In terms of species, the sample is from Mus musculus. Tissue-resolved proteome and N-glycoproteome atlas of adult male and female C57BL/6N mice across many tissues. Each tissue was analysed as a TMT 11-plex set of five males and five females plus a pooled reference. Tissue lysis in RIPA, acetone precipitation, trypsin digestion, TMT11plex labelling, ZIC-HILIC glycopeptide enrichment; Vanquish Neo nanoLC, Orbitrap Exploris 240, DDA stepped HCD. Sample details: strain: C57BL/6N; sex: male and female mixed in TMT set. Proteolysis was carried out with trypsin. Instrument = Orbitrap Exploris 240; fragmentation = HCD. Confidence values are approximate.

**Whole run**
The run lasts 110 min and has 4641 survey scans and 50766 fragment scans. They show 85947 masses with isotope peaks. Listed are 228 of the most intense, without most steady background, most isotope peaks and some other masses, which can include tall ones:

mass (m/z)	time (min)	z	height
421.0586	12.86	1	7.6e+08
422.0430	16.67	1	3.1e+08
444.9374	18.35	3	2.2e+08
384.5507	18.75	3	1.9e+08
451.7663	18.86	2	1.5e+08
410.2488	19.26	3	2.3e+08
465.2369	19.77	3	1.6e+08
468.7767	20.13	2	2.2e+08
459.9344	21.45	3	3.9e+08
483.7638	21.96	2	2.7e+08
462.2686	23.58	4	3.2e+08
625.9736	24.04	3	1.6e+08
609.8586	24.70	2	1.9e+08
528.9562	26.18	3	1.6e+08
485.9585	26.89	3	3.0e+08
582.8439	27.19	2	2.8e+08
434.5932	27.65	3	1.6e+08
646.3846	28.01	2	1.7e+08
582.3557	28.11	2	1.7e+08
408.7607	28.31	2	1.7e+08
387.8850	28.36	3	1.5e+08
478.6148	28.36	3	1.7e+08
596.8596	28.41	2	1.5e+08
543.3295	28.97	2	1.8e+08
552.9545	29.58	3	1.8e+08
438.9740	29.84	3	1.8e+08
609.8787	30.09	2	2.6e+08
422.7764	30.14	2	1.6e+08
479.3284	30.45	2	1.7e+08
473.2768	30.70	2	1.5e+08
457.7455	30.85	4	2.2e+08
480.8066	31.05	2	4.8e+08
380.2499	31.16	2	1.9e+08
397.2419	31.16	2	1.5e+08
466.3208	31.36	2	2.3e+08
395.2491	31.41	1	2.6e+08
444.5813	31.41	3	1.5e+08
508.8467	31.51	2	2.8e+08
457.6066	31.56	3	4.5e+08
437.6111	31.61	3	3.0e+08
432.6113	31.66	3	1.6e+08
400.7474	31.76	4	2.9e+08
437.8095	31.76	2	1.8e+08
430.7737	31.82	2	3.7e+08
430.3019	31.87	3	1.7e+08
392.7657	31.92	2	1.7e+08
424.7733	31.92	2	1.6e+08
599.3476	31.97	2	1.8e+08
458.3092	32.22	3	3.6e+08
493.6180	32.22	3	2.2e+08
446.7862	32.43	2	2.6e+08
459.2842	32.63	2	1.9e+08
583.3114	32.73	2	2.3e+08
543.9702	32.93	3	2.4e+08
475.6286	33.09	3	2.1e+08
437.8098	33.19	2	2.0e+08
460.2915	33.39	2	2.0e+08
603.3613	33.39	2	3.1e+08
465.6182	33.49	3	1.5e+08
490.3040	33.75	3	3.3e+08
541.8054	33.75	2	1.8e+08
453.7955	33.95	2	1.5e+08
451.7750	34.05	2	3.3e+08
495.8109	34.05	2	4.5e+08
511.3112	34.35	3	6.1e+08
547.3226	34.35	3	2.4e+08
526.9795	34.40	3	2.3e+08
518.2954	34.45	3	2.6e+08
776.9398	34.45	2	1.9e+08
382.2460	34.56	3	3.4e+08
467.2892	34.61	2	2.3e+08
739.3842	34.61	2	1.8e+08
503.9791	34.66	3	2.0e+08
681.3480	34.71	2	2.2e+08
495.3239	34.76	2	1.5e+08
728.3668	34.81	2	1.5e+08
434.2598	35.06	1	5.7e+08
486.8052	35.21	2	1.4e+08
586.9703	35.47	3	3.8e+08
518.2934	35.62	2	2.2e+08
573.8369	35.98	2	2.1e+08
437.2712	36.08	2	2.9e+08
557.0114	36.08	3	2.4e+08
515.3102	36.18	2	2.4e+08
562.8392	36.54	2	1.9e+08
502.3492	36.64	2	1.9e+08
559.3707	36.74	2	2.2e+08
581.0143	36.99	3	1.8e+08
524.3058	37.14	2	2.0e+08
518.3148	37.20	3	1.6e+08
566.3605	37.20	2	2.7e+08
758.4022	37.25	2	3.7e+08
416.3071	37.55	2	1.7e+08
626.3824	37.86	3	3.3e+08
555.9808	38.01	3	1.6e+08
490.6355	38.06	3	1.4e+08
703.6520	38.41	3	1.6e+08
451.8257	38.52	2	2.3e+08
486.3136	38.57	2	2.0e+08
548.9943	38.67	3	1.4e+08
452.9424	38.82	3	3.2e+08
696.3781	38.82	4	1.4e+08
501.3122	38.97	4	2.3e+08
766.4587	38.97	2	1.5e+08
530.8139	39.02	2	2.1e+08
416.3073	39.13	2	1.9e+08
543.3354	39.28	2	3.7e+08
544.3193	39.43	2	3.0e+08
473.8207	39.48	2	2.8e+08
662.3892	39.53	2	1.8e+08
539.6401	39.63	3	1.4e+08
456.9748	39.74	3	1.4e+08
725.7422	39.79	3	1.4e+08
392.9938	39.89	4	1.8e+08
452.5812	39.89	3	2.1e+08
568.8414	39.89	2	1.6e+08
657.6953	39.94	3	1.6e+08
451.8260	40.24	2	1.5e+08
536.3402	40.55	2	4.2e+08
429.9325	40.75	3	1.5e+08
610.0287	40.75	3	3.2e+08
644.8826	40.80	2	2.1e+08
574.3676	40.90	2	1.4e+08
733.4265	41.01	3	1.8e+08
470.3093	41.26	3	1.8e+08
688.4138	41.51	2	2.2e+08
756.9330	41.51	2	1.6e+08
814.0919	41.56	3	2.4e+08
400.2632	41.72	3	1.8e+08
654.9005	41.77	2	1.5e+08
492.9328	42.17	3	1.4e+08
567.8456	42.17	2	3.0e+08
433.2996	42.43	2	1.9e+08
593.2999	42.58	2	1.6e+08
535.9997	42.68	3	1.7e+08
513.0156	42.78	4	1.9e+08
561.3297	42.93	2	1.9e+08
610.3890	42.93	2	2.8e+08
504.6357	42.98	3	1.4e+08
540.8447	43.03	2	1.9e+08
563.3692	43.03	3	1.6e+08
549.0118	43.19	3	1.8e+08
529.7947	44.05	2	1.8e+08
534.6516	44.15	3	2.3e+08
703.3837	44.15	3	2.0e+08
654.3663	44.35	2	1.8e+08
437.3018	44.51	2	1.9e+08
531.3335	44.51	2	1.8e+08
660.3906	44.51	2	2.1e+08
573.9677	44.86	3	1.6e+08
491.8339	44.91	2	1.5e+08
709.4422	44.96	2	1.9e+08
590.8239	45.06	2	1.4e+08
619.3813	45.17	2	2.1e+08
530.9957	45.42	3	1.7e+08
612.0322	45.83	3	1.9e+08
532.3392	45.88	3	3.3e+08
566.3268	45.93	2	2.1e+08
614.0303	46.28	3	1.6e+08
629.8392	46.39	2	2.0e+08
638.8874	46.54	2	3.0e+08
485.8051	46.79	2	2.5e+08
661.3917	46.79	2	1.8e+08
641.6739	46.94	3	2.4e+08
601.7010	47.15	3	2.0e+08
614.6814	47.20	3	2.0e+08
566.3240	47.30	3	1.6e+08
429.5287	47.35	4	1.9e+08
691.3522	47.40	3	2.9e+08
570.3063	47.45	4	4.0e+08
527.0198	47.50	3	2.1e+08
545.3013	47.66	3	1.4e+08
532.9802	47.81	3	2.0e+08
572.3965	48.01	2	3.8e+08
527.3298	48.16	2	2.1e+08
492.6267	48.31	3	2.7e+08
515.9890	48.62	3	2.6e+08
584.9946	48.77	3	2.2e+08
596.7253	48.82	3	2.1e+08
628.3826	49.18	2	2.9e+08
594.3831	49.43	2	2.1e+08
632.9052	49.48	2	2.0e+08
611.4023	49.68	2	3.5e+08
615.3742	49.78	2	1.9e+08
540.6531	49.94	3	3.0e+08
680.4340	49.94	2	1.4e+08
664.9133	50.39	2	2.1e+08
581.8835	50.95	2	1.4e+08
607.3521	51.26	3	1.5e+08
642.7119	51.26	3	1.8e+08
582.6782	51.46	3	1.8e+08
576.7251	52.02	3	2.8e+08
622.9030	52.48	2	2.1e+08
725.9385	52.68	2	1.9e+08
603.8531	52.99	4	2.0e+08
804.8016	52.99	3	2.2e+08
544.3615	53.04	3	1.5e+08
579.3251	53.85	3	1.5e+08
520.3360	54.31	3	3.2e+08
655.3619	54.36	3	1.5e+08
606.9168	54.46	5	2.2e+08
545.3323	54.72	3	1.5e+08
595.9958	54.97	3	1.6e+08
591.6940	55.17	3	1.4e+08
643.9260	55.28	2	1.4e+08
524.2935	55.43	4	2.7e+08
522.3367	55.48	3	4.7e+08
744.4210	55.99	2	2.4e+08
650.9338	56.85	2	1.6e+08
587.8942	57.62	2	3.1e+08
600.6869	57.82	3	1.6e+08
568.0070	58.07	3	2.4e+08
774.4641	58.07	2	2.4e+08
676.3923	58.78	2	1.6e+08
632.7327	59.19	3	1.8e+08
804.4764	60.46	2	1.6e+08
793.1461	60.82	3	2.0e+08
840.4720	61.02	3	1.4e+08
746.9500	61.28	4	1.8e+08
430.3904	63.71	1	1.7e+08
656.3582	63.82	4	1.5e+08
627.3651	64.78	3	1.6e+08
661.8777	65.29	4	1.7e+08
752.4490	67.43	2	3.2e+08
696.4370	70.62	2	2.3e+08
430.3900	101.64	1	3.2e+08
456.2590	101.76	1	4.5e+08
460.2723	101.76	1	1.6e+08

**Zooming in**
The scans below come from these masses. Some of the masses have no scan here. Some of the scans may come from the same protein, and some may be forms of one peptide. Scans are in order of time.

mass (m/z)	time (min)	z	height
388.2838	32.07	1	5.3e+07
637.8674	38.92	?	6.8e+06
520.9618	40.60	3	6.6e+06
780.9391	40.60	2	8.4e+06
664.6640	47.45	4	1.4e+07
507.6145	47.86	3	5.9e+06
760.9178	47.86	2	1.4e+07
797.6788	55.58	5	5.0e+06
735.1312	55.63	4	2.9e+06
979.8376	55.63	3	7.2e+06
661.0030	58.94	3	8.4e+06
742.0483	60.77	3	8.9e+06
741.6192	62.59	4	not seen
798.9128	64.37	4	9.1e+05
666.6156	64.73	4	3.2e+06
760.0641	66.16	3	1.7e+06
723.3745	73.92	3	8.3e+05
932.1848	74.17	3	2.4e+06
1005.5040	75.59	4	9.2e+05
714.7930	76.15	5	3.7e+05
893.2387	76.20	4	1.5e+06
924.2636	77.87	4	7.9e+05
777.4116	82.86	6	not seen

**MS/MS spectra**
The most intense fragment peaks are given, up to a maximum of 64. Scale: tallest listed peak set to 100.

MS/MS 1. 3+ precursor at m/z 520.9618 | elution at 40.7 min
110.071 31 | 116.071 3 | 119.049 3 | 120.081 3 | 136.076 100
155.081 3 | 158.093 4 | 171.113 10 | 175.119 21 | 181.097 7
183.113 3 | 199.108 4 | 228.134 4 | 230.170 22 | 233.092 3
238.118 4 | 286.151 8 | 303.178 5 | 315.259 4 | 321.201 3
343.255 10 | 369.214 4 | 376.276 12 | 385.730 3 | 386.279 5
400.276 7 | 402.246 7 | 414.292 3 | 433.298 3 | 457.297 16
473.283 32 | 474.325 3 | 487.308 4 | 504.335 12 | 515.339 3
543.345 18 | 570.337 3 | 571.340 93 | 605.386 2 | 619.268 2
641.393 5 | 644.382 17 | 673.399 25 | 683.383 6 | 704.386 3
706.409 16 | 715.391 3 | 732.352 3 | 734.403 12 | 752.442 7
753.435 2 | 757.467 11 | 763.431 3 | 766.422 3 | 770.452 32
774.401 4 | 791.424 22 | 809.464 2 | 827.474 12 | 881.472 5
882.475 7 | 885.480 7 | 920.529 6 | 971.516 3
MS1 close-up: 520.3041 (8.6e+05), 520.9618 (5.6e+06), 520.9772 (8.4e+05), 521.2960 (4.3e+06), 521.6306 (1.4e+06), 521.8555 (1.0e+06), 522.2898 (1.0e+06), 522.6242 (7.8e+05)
Peptide candidates: {"[+229.1629]-LGGNYGPTVAVQR": "99%"}
Peaks accounted for: {"imm Y": 136.076, "internal GP": 155.081, "y1-NH3": 158.093, "internal VA": 171.113, "y1": 175.119, "internal PT-H2O": 181.097, "internal PT": 199.108, "internal VQ": 228.134, "whole tag": 230.170, "y2-NH3": 286.151, "y2": 303.178, "a1": 315.259, "b1": 343.255, "internal PTVA": 369.214, "y7^2": 385.730, "b2": 400.276, "y3": 402.246, "b3": 457.297, "y4": 473.283, "a4": 543.345, "b4": 571.340, "y6": 673.399, "a5": 706.409, "b5": 734.403, "y7-H2O": 752.442, "a6": 763.431, "y7": 770.452, "b6-NH3": 774.401, "b6": 791.424, "y8-H2O": 809.464, "y8": 827.474, "b8-H2O": 971.516}

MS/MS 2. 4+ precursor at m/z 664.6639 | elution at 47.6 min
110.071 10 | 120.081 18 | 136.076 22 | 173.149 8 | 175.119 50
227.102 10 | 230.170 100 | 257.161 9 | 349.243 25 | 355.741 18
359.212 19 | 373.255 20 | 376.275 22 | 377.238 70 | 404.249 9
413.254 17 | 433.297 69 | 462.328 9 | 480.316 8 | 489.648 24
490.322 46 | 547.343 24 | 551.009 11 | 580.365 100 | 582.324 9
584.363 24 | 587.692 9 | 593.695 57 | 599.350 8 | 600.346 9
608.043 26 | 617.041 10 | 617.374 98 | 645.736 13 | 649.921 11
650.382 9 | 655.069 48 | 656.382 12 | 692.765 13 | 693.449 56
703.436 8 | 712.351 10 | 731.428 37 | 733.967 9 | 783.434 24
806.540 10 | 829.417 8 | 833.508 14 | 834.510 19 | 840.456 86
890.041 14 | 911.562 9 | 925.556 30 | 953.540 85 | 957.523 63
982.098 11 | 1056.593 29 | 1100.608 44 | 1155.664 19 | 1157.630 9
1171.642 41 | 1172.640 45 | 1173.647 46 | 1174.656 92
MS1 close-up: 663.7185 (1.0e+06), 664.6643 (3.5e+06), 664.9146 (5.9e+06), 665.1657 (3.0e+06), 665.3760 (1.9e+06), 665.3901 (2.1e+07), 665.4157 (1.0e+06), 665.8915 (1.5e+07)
Peptide candidates: {"[+229.1629]-EPQK[+229.1629]K[+229.1629]PAPSQALLFGK[+229.1629]": "99%"}
Peaks accounted for: {"imm F": 120.081, "whole tag": 230.170, "b1": 359.212, "y1": 376.275, "y2": 433.297, "b7^3": 489.648, "b9^3": 551.009, "y3": 580.365, "b10^3": 593.695, "b11^3": 617.374, "b5^2": 649.921, "b12^3": 655.069, "b13^3": 692.765, "y4": 693.449, "b7^2": 733.967, "y5": 806.540, "b10^2": 890.041, "b11^2": 925.556, "b12^2": 982.098}
Another precursor seems to contribute: [+229.1629]-FIGPSPEVVR (2+, m/z 665.39): y1 175.119, y3 373.255, b2 490.322, b3 547.343, y5 599.350, b5 731.428, y7 783.434, y8 840.456, y9 953.540, b7 957.523, b8 1056.593, b9 1155.664

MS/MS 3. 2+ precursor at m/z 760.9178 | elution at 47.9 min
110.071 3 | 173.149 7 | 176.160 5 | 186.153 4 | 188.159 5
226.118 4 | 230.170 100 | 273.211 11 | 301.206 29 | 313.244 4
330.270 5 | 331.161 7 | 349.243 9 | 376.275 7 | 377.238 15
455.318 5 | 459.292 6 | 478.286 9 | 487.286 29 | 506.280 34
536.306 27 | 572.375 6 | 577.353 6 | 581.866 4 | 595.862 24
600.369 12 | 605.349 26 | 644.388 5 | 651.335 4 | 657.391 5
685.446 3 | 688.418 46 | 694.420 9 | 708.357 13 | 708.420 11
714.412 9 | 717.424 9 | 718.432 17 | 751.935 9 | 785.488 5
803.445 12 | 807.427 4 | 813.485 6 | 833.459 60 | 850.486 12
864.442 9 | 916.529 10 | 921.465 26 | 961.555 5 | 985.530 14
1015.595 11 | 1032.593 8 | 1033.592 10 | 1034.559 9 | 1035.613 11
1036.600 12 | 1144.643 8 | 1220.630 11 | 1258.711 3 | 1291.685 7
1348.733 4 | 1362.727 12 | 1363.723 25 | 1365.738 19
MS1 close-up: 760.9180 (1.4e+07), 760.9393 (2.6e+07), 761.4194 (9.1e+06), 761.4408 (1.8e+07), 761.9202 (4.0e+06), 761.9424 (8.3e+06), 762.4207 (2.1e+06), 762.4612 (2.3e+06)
Peptide candidates: {"[+229.1629]-AWIGGVGDC[+57.0215]K[+229.1629]": "99%"}
Peaks accounted for: {"whole tag": 230.170, "a1": 273.211, "b1": 301.206, "y1": 376.275, "a2": 459.292, "b2": 487.286, "y2": 536.306, "a3": 572.375, "b3": 600.369, "y3": 651.335, "b4": 657.391, "y4": 708.357, "b5": 714.412, "a6": 785.488, "y5": 807.427, "b6": 813.485, "y6": 864.442, "y7": 921.465, "b8": 985.530, "y9": 1220.630}
Another precursor seems to contribute: [+229.1629]-FEVIDK[+229.1629]PQS (2+, m/z 760.94): y3 331.161, b2 506.280, b3 605.349, y4 688.418, b4 718.432, y5 803.445, b5 833.459, y6 916.529, y7 1015.595, y8 1144.643

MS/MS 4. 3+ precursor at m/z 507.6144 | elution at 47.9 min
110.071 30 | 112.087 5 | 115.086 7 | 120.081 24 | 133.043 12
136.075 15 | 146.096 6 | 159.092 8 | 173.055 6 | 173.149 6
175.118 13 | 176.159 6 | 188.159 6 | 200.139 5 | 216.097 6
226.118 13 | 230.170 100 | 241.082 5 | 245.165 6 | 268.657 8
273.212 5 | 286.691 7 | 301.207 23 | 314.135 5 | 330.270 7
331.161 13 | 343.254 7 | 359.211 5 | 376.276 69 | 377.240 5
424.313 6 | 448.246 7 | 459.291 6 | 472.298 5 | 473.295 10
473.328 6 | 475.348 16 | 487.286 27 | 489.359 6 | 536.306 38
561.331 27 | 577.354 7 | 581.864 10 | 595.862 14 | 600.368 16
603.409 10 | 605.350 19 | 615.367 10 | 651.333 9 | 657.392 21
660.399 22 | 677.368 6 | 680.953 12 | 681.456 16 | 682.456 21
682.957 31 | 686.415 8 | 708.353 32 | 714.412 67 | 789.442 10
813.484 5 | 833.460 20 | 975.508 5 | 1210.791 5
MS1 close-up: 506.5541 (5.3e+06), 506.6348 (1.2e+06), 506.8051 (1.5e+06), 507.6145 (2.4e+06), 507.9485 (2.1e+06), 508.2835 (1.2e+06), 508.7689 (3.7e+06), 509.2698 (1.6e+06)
The same neutral mass as scan 3, in a different charge state and at about the same time. Recurring here: scan 3's b3, b4, b5, b6, y1, y2, y3 and y4.
Peptide candidates: {"[+229.1629]-AWIGGVGDC[+57.0215]K[+229.1629]": "99%"}
Peaks accounted for: {"imm C(cam)": 133.043, "imm W": 159.092, "whole tag": 230.170, "y2^2": 268.657, "a1": 273.212, "b1": 301.207, "y1": 376.276, "a2": 459.291, "b2": 487.286, "y2": 536.306, "b3": 600.368, "y3": 651.333, "b4": 657.392, "a5": 686.415, "y4": 708.353, "b5": 714.412, "b6": 813.484}

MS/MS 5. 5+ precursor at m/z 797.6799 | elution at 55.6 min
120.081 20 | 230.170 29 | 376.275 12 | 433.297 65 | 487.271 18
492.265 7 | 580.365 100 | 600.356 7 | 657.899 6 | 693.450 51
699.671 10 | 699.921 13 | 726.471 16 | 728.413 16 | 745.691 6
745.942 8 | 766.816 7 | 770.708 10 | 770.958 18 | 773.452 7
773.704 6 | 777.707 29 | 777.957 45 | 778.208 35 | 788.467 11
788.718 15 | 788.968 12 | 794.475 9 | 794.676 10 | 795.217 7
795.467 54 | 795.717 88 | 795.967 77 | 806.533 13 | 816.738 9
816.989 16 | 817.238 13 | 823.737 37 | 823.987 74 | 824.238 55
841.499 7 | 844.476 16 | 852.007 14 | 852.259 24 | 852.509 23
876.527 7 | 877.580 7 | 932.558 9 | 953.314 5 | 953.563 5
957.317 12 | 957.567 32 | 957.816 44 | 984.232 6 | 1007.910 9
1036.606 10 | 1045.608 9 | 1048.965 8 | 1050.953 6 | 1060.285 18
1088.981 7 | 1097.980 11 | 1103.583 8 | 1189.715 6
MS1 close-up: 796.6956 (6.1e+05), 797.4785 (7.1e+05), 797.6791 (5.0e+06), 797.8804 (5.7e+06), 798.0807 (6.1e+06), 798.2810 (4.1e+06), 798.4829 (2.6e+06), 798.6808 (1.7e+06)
Compared with scan 2, this peptide measures about 1328.74 Da heavier. Recurring here: that scan's y1, y2, y3, y4 and y5. Shifted by that mass, divided by the ion's charge: scan 2's b7^3 to 932.558 (b17^3 here), b10^3 to 1036.606 (b20^3 here), b11^3 to 1060.285 (b21^3 here), b12^3 to 1097.980 (b22^3 here).
Peptide candidates: {"[+229.1629]-AADLQIQMTK[+229.1629]EPQK[+229.1629]K[+229.1629]PAPSQALLFGK[+229.1629]": "99%"}
Peaks accounted for: {"imm F": 120.081, "whole tag": 230.170, "y1": 376.275, "y2": 433.297, "b3": 487.271, "y3": 580.365, "b4": 600.356, "y4": 693.450, "b5": 728.413, "y5": 806.533, "b6": 841.499, "b11^2": 844.476, "b15^3": 876.527, "b17^3": 932.558, "b20^3": 1036.606, "b21^3": 1060.285, "b22^3": 1097.980, "y9": 1189.715}

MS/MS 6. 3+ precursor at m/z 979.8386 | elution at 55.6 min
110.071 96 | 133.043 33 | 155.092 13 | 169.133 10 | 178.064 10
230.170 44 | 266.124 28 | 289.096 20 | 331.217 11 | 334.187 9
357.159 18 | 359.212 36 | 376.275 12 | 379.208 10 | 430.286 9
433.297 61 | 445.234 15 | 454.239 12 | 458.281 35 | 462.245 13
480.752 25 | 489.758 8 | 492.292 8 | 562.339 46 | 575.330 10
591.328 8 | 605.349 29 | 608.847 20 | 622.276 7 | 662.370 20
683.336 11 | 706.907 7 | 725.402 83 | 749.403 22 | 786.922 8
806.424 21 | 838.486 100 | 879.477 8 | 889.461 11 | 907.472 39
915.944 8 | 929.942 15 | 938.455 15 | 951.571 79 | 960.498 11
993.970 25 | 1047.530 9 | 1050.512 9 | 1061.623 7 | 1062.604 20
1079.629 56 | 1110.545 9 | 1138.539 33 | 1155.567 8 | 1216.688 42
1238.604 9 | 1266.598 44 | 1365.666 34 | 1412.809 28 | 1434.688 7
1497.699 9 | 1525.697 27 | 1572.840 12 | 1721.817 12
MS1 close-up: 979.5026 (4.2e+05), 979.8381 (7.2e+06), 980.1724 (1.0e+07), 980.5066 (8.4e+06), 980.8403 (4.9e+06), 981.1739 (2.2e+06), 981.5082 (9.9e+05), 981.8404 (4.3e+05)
Peptide candidates: {"[+229.1629]-EVFGSGTAC[+57.0215]QVC[+57.0215]PVHQILYEGK[+229.1629]": "99%"}
Peaks accounted for: {"imm H": 110.071, "imm C(cam)": 133.043, "whole tag": 230.170, "internal HQ": 266.124, "internal C[+57.0215]Q": 289.096, "a1": 331.217, "internal PVH": 334.187, "internal VC[+57.0215]P": 357.159, "b1": 359.212, "y1": 376.275, "internal HQI": 379.208, "a2": 430.286, "y2": 433.297, "b2": 458.281, "internal PVHQ": 462.245, "internal HQIL": 492.292, "y3": 562.339, "internal PVHQI": 575.330, "b3": 605.349, "y8^2": 608.847, "b4": 662.370, "y10^2": 706.907, "y4": 725.402, "b5": 749.403, "y11^2": 786.922, "b6": 806.424, "y5": 838.486, "a7": 879.477, "b7-H2O": 889.461, "b7": 907.472, "b15^2": 929.942, "y6": 951.571, "b8-H2O": 960.498, "b16^2": 993.970, "b17^2": 1050.512, "y7-H2O": 1061.623, "y7-NH3": 1062.604, "y7": 1079.629, "a9": 1110.545, "b9": 1138.539, "y8": 1216.688, "a10": 1238.604, "b10": 1266.598, "b11": 1365.666, "y10": 1412.809, "a12": 1497.699, "b12": 1525.697, "y11": 1572.840, "b14": 1721.817}

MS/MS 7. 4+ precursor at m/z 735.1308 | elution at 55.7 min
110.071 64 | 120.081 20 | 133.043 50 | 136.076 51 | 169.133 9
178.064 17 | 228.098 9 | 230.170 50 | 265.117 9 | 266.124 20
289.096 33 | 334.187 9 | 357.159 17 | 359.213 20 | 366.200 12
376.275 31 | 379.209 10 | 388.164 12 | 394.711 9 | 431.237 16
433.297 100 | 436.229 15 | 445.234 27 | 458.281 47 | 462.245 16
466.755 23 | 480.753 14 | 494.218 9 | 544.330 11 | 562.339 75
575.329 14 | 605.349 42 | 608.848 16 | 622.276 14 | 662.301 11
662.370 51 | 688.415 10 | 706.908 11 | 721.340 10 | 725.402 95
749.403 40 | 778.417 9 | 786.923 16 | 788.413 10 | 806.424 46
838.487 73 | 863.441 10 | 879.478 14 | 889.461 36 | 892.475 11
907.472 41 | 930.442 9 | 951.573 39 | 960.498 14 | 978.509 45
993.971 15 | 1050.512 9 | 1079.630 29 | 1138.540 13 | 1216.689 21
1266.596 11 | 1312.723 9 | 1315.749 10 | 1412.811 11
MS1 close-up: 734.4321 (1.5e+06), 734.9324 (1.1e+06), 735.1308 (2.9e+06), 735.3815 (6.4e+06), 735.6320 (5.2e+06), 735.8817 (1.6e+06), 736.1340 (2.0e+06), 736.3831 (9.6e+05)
The same neutral mass as scan 6, in a different charge state and at about the same time. The peaks in common include that scan's y5, y6, y7, y8, y8^2, y10, y10^2 and y11^2.
Peptide candidates: {"[+229.1629]-EVFGSGTAC[+57.0215]QVC[+57.0215]PVHQILYEGK[+229.1629]": "99%"}
Peaks accounted for: {"imm H": 110.071, "imm F": 120.081, "imm C(cam)": 133.043, "imm Y": 136.076, "whole tag": 230.170, "internal HQ": 266.124, "internal C[+57.0215]Q": 289.096, "internal PVH": 334.187, "internal VC[+57.0215]P": 357.159, "b1": 359.213, "y1": 376.275, "internal HQI": 379.209, "internal C[+57.0215]QV": 388.164, "y2": 433.297, "b2": 458.281, "internal PVHQ": 462.245, "internal C[+57.0215]PVH": 494.218, "y3-H2O": 544.330, "y3": 562.339, "internal PVHQI": 575.329, "b3": 605.349, "y8^2": 608.848, "b4": 662.370, "internal PVHQIL": 688.415, "y10^2": 706.908, "y4": 725.402, "b5": 749.403, "y11-NH3^2": 778.417, "y11^2": 786.923, "b6-H2O": 788.413, "b6": 806.424, "y5": 838.487, "a7": 879.478, "b7-H2O": 889.461, "b7": 907.472, "y6": 951.573, "b8-H2O": 960.498, "b8": 978.509, "b16^2": 993.971, "b17^2": 1050.512, "y7": 1079.630, "b9": 1138.540, "y8": 1216.689, "b10": 1266.596, "y9": 1315.749, "y10": 1412.811}

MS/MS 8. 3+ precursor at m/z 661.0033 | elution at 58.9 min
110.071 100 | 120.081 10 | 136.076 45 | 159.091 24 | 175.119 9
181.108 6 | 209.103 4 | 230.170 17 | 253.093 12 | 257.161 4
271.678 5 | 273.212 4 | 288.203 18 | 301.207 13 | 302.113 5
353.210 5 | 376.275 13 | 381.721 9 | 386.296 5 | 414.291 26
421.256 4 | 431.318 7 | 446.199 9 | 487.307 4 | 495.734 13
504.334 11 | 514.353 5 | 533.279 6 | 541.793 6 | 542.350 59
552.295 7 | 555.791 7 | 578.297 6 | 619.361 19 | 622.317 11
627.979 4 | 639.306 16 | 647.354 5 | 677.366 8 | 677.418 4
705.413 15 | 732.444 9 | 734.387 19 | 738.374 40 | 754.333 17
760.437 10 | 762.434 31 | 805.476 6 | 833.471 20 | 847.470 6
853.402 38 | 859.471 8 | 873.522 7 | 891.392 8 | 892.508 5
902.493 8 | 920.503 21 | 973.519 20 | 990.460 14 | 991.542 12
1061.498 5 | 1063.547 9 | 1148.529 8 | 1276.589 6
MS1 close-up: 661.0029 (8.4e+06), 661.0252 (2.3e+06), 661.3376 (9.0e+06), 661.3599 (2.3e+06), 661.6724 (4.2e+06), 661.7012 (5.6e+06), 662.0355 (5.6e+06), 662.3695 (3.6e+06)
Peptide candidates: {"[+229.1629]-AIQYGASAHDWMFRV": "99%"}
Peaks accounted for: {"imm H": 110.071, "imm F": 120.081, "imm Y": 136.076, "imm W": 159.091, "internal AH-CO": 181.108, "internal AH": 209.103, "whole tag": 230.170, "internal HD": 253.093, "y2-NH3": 257.161, "a1": 273.212, "b1": 301.207, "internal DW": 302.113, "a2": 386.296, "b2": 414.291, "y3": 421.256, "y7^2": 495.734, "a3": 514.353, "b3": 542.350, "y4": 552.295, "b10^2": 622.317, "a4": 677.418, "b4": 705.413, "y5": 738.374, "b5": 762.434, "a6": 805.476, "b6": 833.471, "y6": 853.402, "a7": 892.508, "b7-H2O": 902.493, "b7": 920.503, "y7": 990.460, "b8": 991.542, "y8": 1061.498, "y9": 1148.529, "y11": 1276.589}
Another precursor seems to contribute: [+229.1629]-IVTGGSDNHLILMDLR (3+, m/z 661.70): y1 175.119, y2 288.203, y5 647.354, y6 760.437, b7 859.471, y7 873.522, b8 973.519

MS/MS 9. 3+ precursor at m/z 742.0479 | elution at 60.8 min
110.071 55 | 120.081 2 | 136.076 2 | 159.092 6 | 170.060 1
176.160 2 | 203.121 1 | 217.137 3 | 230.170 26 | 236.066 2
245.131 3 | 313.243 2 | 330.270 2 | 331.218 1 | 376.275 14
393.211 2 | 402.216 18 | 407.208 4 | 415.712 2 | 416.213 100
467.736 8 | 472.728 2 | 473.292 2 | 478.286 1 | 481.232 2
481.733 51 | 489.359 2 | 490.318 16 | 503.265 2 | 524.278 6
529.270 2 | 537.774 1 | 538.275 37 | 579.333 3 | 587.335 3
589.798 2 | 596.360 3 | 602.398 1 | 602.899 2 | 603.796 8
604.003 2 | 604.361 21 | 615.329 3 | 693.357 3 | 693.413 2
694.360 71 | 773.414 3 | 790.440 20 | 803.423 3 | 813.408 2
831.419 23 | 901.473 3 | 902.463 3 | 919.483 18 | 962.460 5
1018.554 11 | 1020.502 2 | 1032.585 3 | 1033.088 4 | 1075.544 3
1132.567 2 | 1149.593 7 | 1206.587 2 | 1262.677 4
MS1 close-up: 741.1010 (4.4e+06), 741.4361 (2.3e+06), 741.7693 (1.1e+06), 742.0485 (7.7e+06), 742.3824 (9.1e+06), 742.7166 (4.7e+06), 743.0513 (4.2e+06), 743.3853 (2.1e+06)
Peptide candidates: {"[+229.1629]-TFTDHMLMVEWNNK[+229.1629]": "99%"}
Peaks accounted for: {"imm H": 110.071, "imm F": 120.081, "imm W": 159.092, "internal ML-CO": 217.137, "whole tag": 230.170, "internal ML": 245.131, "b1": 331.218, "y1": 376.275, "b5-H2O^2": 407.208, "b5^2": 416.213, "b6-H2O^2": 472.728, "y2-NH3": 473.292, "b2": 478.286, "b6^2": 481.733, "y2": 490.318, "b7-H2O^2": 529.270, "b7^2": 538.275, "b3": 579.333, "y3-NH3": 587.335, "b8^2": 603.796, "y3": 604.361, "b4": 694.360, "y4-NH3": 773.414, "y4": 790.440, "a5": 803.423, "b5-H2O": 813.408, "b5": 831.419, "y5-H2O": 901.473, "y5-NH3": 902.463, "y5": 919.483, "b6": 962.460, "y6": 1018.554, "b7": 1075.544, "y7-NH3": 1132.567, "y7": 1149.593, "b8": 1206.587, "y8": 1262.677}

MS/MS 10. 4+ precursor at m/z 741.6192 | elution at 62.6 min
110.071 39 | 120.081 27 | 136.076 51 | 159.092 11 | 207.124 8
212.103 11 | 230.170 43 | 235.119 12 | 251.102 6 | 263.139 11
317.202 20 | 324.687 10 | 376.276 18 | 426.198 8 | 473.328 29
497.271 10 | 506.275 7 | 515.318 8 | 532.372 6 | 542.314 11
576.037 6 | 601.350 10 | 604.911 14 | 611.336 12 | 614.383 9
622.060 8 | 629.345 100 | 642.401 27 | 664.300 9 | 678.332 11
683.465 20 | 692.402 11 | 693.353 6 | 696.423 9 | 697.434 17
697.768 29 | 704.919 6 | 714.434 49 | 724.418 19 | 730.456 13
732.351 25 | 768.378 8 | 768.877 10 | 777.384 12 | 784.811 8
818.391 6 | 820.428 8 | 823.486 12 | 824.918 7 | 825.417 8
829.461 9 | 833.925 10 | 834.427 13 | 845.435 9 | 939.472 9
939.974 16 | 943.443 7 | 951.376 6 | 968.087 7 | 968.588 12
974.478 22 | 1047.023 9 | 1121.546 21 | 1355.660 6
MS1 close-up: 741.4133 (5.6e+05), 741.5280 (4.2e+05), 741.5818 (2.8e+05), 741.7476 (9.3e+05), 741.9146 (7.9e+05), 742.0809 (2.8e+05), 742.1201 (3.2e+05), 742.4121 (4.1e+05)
Peptide candidates: {"TGFHFC[+57.0215]GGSLISENWVVTAAHC[+57.0215]GVK[+229.1629]": "60%"}
Peaks accounted for: {"imm H": 110.071, "imm F": 120.081, "imm W": 159.092, "whole tag": 230.170, "y1": 376.276, "y3": 532.372, "y4": 692.402, "y5": 829.461, "b9": 951.376}

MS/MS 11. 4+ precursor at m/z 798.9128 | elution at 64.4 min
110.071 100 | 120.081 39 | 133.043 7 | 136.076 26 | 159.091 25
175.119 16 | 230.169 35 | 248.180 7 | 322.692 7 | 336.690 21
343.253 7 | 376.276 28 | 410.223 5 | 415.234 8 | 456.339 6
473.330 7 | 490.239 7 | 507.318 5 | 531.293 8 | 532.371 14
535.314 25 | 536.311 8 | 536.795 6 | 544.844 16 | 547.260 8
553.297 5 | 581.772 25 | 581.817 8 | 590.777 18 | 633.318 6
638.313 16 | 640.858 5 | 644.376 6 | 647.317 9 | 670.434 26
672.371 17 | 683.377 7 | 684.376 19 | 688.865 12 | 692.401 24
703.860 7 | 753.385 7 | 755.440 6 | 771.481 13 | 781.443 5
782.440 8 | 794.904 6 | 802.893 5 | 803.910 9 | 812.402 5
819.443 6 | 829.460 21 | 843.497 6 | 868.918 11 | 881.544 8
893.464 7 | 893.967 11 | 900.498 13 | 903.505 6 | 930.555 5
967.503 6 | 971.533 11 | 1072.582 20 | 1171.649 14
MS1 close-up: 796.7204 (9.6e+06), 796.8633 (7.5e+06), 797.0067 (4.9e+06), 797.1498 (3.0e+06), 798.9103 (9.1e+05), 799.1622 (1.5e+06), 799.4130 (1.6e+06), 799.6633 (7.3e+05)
Peptide candidates: {"[+229.1629]-TGFHFC[+57.0215]GGSLISENWVVTAAHC[+57.0215]GVK[+229.1629]": "90%"}
Peaks accounted for: {"imm H": 110.071, "imm F": 120.081, "imm C(cam)": 133.043, "imm W": 159.091, "whole tag": 230.169, "b4^2": 336.690, "y1": 376.276, "b5^2": 410.223, "y5^2": 415.234, "b6^2": 490.239, "a3": 507.318, "y3": 532.371, "b3": 535.314, "y8^2": 536.795, "b8^2": 547.260, "b9-H2O^2": 581.772, "b9^2": 590.777, "b10-H2O^2": 638.313, "a4": 644.376, "b10^2": 647.317, "b4": 672.371, "y4": 692.401, "b11^2": 703.860, "b13-H2O^2": 802.893, "b5": 819.443, "y5": 829.460, "b14^2": 868.918, "y14^2": 893.967, "y6": 900.498, "y7": 971.533, "y8": 1072.582, "y9": 1171.649}

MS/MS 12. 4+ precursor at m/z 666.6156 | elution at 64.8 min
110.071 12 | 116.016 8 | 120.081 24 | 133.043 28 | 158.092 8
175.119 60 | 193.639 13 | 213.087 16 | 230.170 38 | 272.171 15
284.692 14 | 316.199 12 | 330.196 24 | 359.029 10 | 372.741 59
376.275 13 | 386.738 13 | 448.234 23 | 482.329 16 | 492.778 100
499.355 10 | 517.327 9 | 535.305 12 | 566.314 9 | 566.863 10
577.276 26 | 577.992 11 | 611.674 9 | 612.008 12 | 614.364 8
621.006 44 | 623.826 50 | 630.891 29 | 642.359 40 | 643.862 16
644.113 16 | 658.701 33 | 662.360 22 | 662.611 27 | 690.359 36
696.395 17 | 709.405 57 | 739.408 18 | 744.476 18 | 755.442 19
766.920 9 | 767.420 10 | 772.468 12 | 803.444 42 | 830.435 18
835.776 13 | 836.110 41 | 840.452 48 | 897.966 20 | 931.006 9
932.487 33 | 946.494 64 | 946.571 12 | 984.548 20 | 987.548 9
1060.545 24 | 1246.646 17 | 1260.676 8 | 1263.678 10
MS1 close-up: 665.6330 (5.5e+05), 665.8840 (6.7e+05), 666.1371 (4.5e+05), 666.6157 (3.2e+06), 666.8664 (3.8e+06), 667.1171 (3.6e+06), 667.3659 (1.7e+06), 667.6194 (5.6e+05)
Peptide candidates: {"[+229.1629]-RLC[+57.0215]LPDFDK[+229.1629]QELLEC[+57.0215]IR": "99%"}
Peaks accounted for: {"imm F": 120.081, "imm C(cam)": 133.043, "y1-NH3": 158.092, "y1": 175.119, "b1^2": 193.639, "internal PD": 213.087, "whole tag": 230.170, "b3^2": 330.196, "b4^2": 386.738, "y3": 448.234, "b2-NH3": 482.329, "b6^2": 492.778, "b2": 499.355, "b9^3": 535.305, "b7^2": 566.314, "y4": 577.276, "b10^3": 577.992, "b11^3": 621.006, "b8^2": 623.826, "b3-NH3": 642.359, "b12^3": 658.701, "precursor-NH3^4": 662.360, "precursor-NH3^4 13C": 662.611, "y5": 690.359, "b13^3": 696.395, "y9^2": 709.405, "b14^3": 739.408, "a4": 744.476, "b4-NH3": 755.442, "y10^2": 766.920, "y10^2 13C": 767.420, "b4": 772.468, "y6": 803.444, "y11^2": 840.452, "y12^2": 897.966, "b11^2": 931.006, "y7": 932.487, "y13^2": 946.494, "b6": 984.548, "b12^2": 987.548, "y8": 1060.545, "b8": 1246.646}

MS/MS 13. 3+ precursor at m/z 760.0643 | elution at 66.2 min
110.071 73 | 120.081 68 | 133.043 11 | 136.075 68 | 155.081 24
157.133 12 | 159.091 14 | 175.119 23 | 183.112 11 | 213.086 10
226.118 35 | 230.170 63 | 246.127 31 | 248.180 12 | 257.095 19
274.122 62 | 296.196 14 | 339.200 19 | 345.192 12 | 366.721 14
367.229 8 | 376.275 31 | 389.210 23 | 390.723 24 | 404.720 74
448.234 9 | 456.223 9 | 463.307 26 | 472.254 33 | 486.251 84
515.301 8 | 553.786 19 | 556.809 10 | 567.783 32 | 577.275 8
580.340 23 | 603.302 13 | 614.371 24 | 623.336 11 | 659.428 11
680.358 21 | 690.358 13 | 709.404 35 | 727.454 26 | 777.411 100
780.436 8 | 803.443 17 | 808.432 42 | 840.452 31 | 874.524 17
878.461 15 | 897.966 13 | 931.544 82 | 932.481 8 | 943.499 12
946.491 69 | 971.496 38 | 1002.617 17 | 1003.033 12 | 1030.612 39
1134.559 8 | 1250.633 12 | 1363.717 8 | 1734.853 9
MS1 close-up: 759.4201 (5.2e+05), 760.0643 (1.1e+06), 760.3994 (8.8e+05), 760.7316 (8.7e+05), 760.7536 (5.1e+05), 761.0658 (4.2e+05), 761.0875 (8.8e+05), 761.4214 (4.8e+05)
Relative to scan 12, this peptide measures about 385.26 Da lighter. Recurring here: that scan's y4, y5, y6, y7, y9^2, y11^2, y12^2 and y13^2.
Peptide candidates: {"LC[+57.0215]LPDFDK[+229.1629]QELLEC[+57.0215]IR": "99%"}
Peaks accounted for: {"imm F": 120.081, "imm C(cam)": 133.043, "y1": 175.119, "whole tag": 230.170, "a2": 246.127, "b2": 274.122, "y3": 448.234, "y4": 577.275, "y5": 690.358, "y9^2": 709.404, "y6": 803.443, "y11^2": 840.452, "y12^2": 897.966, "y7": 932.481, "y13^2": 946.491, "y14^2": 1003.033}

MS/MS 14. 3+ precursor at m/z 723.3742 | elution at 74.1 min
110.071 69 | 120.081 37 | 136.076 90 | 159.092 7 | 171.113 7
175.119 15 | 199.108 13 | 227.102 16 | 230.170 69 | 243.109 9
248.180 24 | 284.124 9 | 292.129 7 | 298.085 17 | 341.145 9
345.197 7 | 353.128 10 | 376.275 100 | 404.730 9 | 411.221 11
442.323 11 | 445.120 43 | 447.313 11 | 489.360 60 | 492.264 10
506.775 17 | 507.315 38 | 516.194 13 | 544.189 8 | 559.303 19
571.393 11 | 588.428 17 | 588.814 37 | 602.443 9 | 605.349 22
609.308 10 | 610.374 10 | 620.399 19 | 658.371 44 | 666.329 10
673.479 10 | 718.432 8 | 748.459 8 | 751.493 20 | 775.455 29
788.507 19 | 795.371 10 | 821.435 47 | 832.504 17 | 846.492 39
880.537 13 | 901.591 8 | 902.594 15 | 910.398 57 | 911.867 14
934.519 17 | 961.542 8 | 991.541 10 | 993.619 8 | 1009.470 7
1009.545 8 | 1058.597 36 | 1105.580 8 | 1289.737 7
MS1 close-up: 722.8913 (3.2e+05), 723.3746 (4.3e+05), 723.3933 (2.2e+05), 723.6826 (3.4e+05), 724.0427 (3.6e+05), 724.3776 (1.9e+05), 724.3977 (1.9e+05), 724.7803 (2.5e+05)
Peptide candidates: {"[+229.1629]-DYTGEDVTPENFLAVLR": "99%"}
Peaks accounted for: {"imm F": 120.081, "imm Y": 136.076, "y1": 175.119, "whole tag": 230.170, "internal PEN": 341.145, "b1": 345.197, "y5": 571.393, "b3": 609.308, "b4": 666.329, "b5": 795.371, "y7": 832.504, "b6": 910.398, "y8": 961.542, "b7": 1009.470, "y9": 1058.597}

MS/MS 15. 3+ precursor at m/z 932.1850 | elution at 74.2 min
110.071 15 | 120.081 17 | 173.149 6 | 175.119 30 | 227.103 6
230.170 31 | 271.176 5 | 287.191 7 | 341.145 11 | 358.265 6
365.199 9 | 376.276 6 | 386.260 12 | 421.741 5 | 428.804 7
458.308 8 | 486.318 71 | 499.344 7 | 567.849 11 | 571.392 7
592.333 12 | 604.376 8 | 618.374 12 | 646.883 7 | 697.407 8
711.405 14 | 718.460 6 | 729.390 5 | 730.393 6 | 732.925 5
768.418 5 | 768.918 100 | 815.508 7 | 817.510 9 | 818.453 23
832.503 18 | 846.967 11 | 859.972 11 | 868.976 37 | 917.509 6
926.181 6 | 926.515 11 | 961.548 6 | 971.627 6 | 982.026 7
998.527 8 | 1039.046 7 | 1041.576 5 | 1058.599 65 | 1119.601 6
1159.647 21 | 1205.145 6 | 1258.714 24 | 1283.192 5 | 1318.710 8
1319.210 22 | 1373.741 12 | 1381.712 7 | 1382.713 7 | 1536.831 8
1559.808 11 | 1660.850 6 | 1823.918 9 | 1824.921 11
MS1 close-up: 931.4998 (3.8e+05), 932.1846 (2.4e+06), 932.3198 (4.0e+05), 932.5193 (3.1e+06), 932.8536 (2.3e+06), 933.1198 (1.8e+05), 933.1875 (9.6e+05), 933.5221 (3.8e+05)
Relative to scan 14, this peptide measures about 626.43 Da heavier. Shared peaks include that scan's y1, y5, y7, y8 and y9. Shifted by that mass: that scan's b1 to 971.627 (b5 here), b6 to 1536.831 (b10 here).
Peptide candidates: {"[+229.1629]-GVLK[+229.1629]DYTGEDVTPENFLAVLR": "99%"}
Peaks accounted for: {"imm F": 120.081, "y1": 175.119, "internal PE": 227.103, "whole tag": 230.170, "y2-NH3": 271.176, "b1": 287.191, "internal PEN": 341.145, "a2": 358.265, "b2": 386.260, "b4^2": 428.804, "y4": 458.308, "b5^2": 486.318, "b3": 499.344, "b6^2": 567.849, "y5": 571.392, "b7^2": 618.374, "b8^2": 646.883, "b9^2": 711.405, "y6": 718.460, "b10^2": 768.918, "b11^2": 818.453, "y7": 832.503, "b12-H2O^2": 859.972, "b12^2": 868.976, "b13^2": 917.509, "precursor-H2O^3": 926.181, "precursor-NH3^3": 926.515, "y8": 961.548, "b5": 971.627, "b14^2": 982.026, "b15^2": 1039.046, "y9-NH3": 1041.576, "y9": 1058.599, "y10": 1159.647, "y19^2": 1205.145, "y11": 1258.714, "y12": 1373.741, "b10": 1536.831, "y14": 1559.808, "y15": 1660.850, "y16": 1823.918, "y16 13C": 1824.921}

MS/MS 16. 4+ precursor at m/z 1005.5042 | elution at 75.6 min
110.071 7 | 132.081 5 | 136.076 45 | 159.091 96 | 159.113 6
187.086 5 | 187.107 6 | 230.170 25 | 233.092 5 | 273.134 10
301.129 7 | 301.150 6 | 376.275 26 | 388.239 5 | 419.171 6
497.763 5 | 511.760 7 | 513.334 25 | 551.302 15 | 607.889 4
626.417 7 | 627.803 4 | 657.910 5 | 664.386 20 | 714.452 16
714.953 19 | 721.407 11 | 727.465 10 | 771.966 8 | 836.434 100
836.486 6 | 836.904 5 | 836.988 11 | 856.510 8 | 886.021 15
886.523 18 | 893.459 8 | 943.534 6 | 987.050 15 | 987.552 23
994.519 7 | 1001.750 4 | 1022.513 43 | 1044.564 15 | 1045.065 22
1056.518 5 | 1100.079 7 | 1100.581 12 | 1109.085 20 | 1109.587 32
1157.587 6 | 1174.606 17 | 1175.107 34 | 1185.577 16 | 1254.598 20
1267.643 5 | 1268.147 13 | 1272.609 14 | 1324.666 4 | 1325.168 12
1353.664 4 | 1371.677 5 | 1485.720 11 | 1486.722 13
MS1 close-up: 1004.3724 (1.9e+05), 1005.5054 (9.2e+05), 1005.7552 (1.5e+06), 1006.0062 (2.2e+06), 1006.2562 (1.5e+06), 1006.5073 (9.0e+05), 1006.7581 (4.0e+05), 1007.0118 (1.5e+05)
Peptide candidates: {"[+229.1629]-GTYLGDWYSVNWMEDSDVEDLTK[+229.1629]ETLHK[+229.1629]": "99%"}
Peaks accounted for: {"imm H": 110.071, "imm Y": 136.076, "imm W": 159.091, "internal SV-CO": 159.113, "internal SV": 187.107, "whole tag": 230.170, "internal NW-CO": 273.134, "internal NW": 301.129, "internal SVN": 301.150, "y1": 376.275, "b2": 388.239, "y2": 513.334, "b3": 551.302, "y3": 626.417, "y7^2": 657.910, "b4": 664.386, "y8^2": 714.452, "y8^2 13C": 714.953, "b5": 721.407, "y4": 727.465, "y9^2": 771.966, "b6": 836.434, "y10^2": 836.486, "y10^2 13C": 836.988, "y5": 856.510, "y11^2": 886.021, "y11^2 13C": 886.523, "y12^2": 943.534, "y13^2": 987.050, "y13^2 13C": 987.552, "a7": 994.519, "b7": 1022.513, "y14^2": 1044.564, "y14^2 13C": 1045.065, "y15-H2O^2": 1100.079, "y15-NH3^2": 1100.581, "y15^2": 1109.085, "y15^2 13C": 1109.587, "a8": 1157.587, "y16^2": 1174.606, "y16^2 13C": 1175.107, "b8": 1185.577, "b9-H2O": 1254.598, "y17^2": 1267.643, "y17^2 13C": 1268.147, "b9": 1272.609, "y18^2": 1324.666, "y18^2 13C": 1325.168, "b10-H2O": 1353.664, "b10": 1371.677, "b11": 1485.720, "b11 13C": 1486.722}

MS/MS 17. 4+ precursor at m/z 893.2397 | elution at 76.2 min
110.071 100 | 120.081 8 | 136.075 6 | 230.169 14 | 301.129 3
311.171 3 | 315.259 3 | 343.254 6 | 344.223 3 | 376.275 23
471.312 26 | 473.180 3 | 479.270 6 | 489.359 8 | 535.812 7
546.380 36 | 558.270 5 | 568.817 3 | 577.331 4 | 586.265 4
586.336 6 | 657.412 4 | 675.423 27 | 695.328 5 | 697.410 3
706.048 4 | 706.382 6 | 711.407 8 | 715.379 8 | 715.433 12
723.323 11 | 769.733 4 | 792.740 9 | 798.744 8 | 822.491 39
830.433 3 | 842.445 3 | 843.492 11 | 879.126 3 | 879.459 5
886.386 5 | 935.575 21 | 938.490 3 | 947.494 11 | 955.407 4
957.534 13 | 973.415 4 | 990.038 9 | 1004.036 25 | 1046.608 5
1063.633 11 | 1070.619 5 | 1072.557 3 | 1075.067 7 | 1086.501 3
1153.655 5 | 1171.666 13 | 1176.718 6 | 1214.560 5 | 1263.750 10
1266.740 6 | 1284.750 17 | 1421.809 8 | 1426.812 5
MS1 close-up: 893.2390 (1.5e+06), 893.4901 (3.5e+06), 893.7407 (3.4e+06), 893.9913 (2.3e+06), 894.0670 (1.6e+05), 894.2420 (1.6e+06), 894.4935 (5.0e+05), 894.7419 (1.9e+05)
Peptide candidates: {"[+229.1629]-IQPFQNLTLHPAC[+57.0215]SGLHYSLQLFEGLK[+229.1629]": "99%"}
Peaks accounted for: {"imm H": 110.071, "imm F": 120.081, "imm Y": 136.075, "whole tag": 230.169, "internal HY": 301.129, "a1": 315.259, "b1": 343.254, "y1": 376.275, "b2": 471.312, "internal PAC[+57.0215]SG": 473.180, "y2": 489.359, "y3": 546.380, "internal PAC[+57.0215]SGL": 586.265, "y4-H2O": 657.412, "y4": 675.423, "b10^2": 711.407, "b17^3": 715.379, "b4": 715.433, "b18^3": 769.733, "b19^3": 798.744, "y5": 822.491, "b5": 843.492, "b21^3": 879.126, "b21^3 13C": 879.459, "y6": 935.575, "b15-H2O^2": 938.490, "b15^2": 947.494, "b6": 957.534, "b16^2": 1004.036, "y7-NH3": 1046.608, "y7": 1063.633, "b7": 1070.619, "b17^2": 1072.557, "y17^2": 1075.067, "b8-H2O": 1153.655, "b8": 1171.666, "y8": 1176.718, "y9": 1263.750, "b9-H2O": 1266.740, "b9": 1284.750, "b10": 1421.809, "y10": 1426.812}

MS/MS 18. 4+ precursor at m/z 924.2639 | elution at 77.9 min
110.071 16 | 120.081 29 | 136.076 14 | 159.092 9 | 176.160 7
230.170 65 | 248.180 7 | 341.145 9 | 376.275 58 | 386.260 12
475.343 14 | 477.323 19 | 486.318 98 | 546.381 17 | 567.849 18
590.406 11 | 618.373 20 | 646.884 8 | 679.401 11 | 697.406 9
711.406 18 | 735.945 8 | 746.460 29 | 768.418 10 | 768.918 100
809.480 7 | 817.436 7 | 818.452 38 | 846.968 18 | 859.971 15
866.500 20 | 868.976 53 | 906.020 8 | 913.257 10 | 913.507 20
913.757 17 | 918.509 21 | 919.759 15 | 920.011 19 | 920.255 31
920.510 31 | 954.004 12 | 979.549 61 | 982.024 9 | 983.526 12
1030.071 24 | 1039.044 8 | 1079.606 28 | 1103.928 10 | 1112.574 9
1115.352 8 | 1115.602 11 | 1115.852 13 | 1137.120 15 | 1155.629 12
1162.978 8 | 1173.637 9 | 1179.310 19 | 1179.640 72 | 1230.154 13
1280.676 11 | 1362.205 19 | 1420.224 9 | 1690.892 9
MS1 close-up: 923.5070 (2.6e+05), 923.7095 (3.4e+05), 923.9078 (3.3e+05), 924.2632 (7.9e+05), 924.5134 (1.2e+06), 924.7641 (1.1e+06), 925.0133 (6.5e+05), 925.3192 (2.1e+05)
Compared with scan 15, the neutral mass is about 899.49 Da heavier. Shared peaks include scan 15's b7^2, b8^2, b9^2, b10^2, b11^2, b12^2, b14^2 and b15^2.
Peptide candidates: {"[+229.1629]-GVLK[+229.1629]DYTGEDVTPENFLAVLRGDAEAVK[+229.1629]": "99%"}
Peaks accounted for: {"imm F": 120.081, "imm Y": 136.076, "whole tag": 230.170, "internal PEN": 341.145, "y1": 376.275, "b2": 386.260, "y2": 475.343, "b5^2": 486.318, "y3": 546.381, "b6^2": 567.849, "b7^2": 618.373, "b8^2": 646.884, "y11^2": 679.401, "b9^2": 711.406, "y12^2": 735.945, "y5": 746.460, "b10^2": 768.918, "y13^2": 809.480, "b11^2": 818.452, "b12-H2O^2": 859.971, "y14^2": 866.500, "b12^2": 868.976, "y7": 918.509, "precursor-H2O^4": 919.759, "precursor-NH3^4": 920.011, "precursor-NH3^4 13C": 920.255, "precursor-NH3^4 13C2": 920.510, "y16^2": 979.549, "b14^2": 982.024, "b23^3": 983.526, "y17^2": 1030.071, "b15^2": 1039.044, "y18^2": 1079.606, "b16^2": 1112.574, "y19^2": 1137.120, "y21^2": 1230.154, "y22^2": 1280.676, "y23^2": 1362.205}

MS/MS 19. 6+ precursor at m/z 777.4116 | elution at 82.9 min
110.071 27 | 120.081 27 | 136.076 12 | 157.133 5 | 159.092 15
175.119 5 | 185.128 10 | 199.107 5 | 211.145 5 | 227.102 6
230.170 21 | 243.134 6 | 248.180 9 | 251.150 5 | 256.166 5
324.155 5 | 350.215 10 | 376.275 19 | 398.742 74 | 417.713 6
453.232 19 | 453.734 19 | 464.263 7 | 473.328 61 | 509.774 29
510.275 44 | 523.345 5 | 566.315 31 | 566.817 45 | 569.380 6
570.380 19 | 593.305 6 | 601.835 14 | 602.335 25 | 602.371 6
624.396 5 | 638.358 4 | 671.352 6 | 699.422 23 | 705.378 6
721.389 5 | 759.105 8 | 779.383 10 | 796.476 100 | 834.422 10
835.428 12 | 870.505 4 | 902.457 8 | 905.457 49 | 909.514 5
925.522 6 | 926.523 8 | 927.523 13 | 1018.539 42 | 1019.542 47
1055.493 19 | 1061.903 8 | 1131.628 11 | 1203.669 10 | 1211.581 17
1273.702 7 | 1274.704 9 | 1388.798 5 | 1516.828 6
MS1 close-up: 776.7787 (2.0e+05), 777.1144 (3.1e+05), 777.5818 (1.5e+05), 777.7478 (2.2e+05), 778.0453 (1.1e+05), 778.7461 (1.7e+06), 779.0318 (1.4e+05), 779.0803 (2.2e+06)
Peptide candidates: unknown

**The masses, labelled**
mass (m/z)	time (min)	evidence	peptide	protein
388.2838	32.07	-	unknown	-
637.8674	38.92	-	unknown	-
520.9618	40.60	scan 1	[+229.1629]-LGGNYGPTVAVQR	Bcat2
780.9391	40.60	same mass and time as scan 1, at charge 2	[+229.1629]-LGGNYGPTVAVQR	Bcat2
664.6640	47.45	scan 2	[+229.1629]-EPQK[+229.1629]K[+229.1629]PAPSQALLFGK[+229.1629]	Bcat2
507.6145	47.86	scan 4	[+229.1629]-AWIGGVGDC[+57.0215]K[+229.1629]	Bcat2
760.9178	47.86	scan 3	[+229.1629]-AWIGGVGDC[+57.0215]K[+229.1629]	Bcat2
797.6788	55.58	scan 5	[+229.1629]-AADLQIQMTK[+229.1629]EPQK[+229.1629]K[+229.1629]PAPSQALLFGK[+229.1629]	Bcat2
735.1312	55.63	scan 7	[+229.1629]-EVFGSGTAC[+57.0215]QVC[+57.0215]PVHQILYEGK[+229.1629]	Bcat2
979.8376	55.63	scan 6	[+229.1629]-EVFGSGTAC[+57.0215]QVC[+57.0215]PVHQILYEGK[+229.1629]	Bcat2
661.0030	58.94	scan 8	[+229.1629]-AIQYGASAHDWMFRV	Bcat2
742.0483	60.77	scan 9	[+229.1629]-TFTDHMLMVEWNNK[+229.1629]	Bcat2
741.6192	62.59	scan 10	TGFHFC[+57.0215]GGSLISENWVVTAAHC[+57.0215]GVK[+229.1629] (uncertain)	Ctrb1, if the peptide is right
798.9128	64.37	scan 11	[+229.1629]-TGFHFC[+57.0215]GGSLISENWVVTAAHC[+57.0215]GVK[+229.1629]	Ctrb1
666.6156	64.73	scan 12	[+229.1629]-RLC[+57.0215]LPDFDK[+229.1629]QELLEC[+57.0215]IR	Bcat2
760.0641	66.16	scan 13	LC[+57.0215]LPDFDK[+229.1629]QELLEC[+57.0215]IR	Bcat2
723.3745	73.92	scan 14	[+229.1629]-DYTGEDVTPENFLAVLR	Lgmn
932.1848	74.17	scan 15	[+229.1629]-GVLK[+229.1629]DYTGEDVTPENFLAVLR	Lgmn
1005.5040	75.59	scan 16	[+229.1629]-GTYLGDWYSVNWMEDSDVEDLTK[+229.1629]ETLHK[+229.1629]	Lgmn
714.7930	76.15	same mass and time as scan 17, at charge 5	[+229.1629]-IQPFQNLTLHPAC[+57.0215]SGLHYSLQLFEGLK[+229.1629]	Bcat2
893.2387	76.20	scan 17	[+229.1629]-IQPFQNLTLHPAC[+57.0215]SGLHYSLQLFEGLK[+229.1629]	Bcat2
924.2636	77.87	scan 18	[+229.1629]-GVLK[+229.1629]DYTGEDVTPENFLAVLRGDAEAVK[+229.1629]	Lgmn
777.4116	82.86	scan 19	unknown	-

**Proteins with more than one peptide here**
- Scans 1, 2, 3, 4, 5, 6, 7, 8, 9, 12, 13 and 17: 10 peptides of Branched-chain-amino-acid aminotransferase, mitochondrial (Bcat2, O35855). These scans cover residues 34-73, 81-107, 134-150, 221-243, 335-356 and 379-393 of its 393 residues.
- Scans 14, 15, 16 and 18: 4 peptides of Legumain (Lgmn, O89017). These scans cover residues 100-127 and 228-255 of its 435 residues.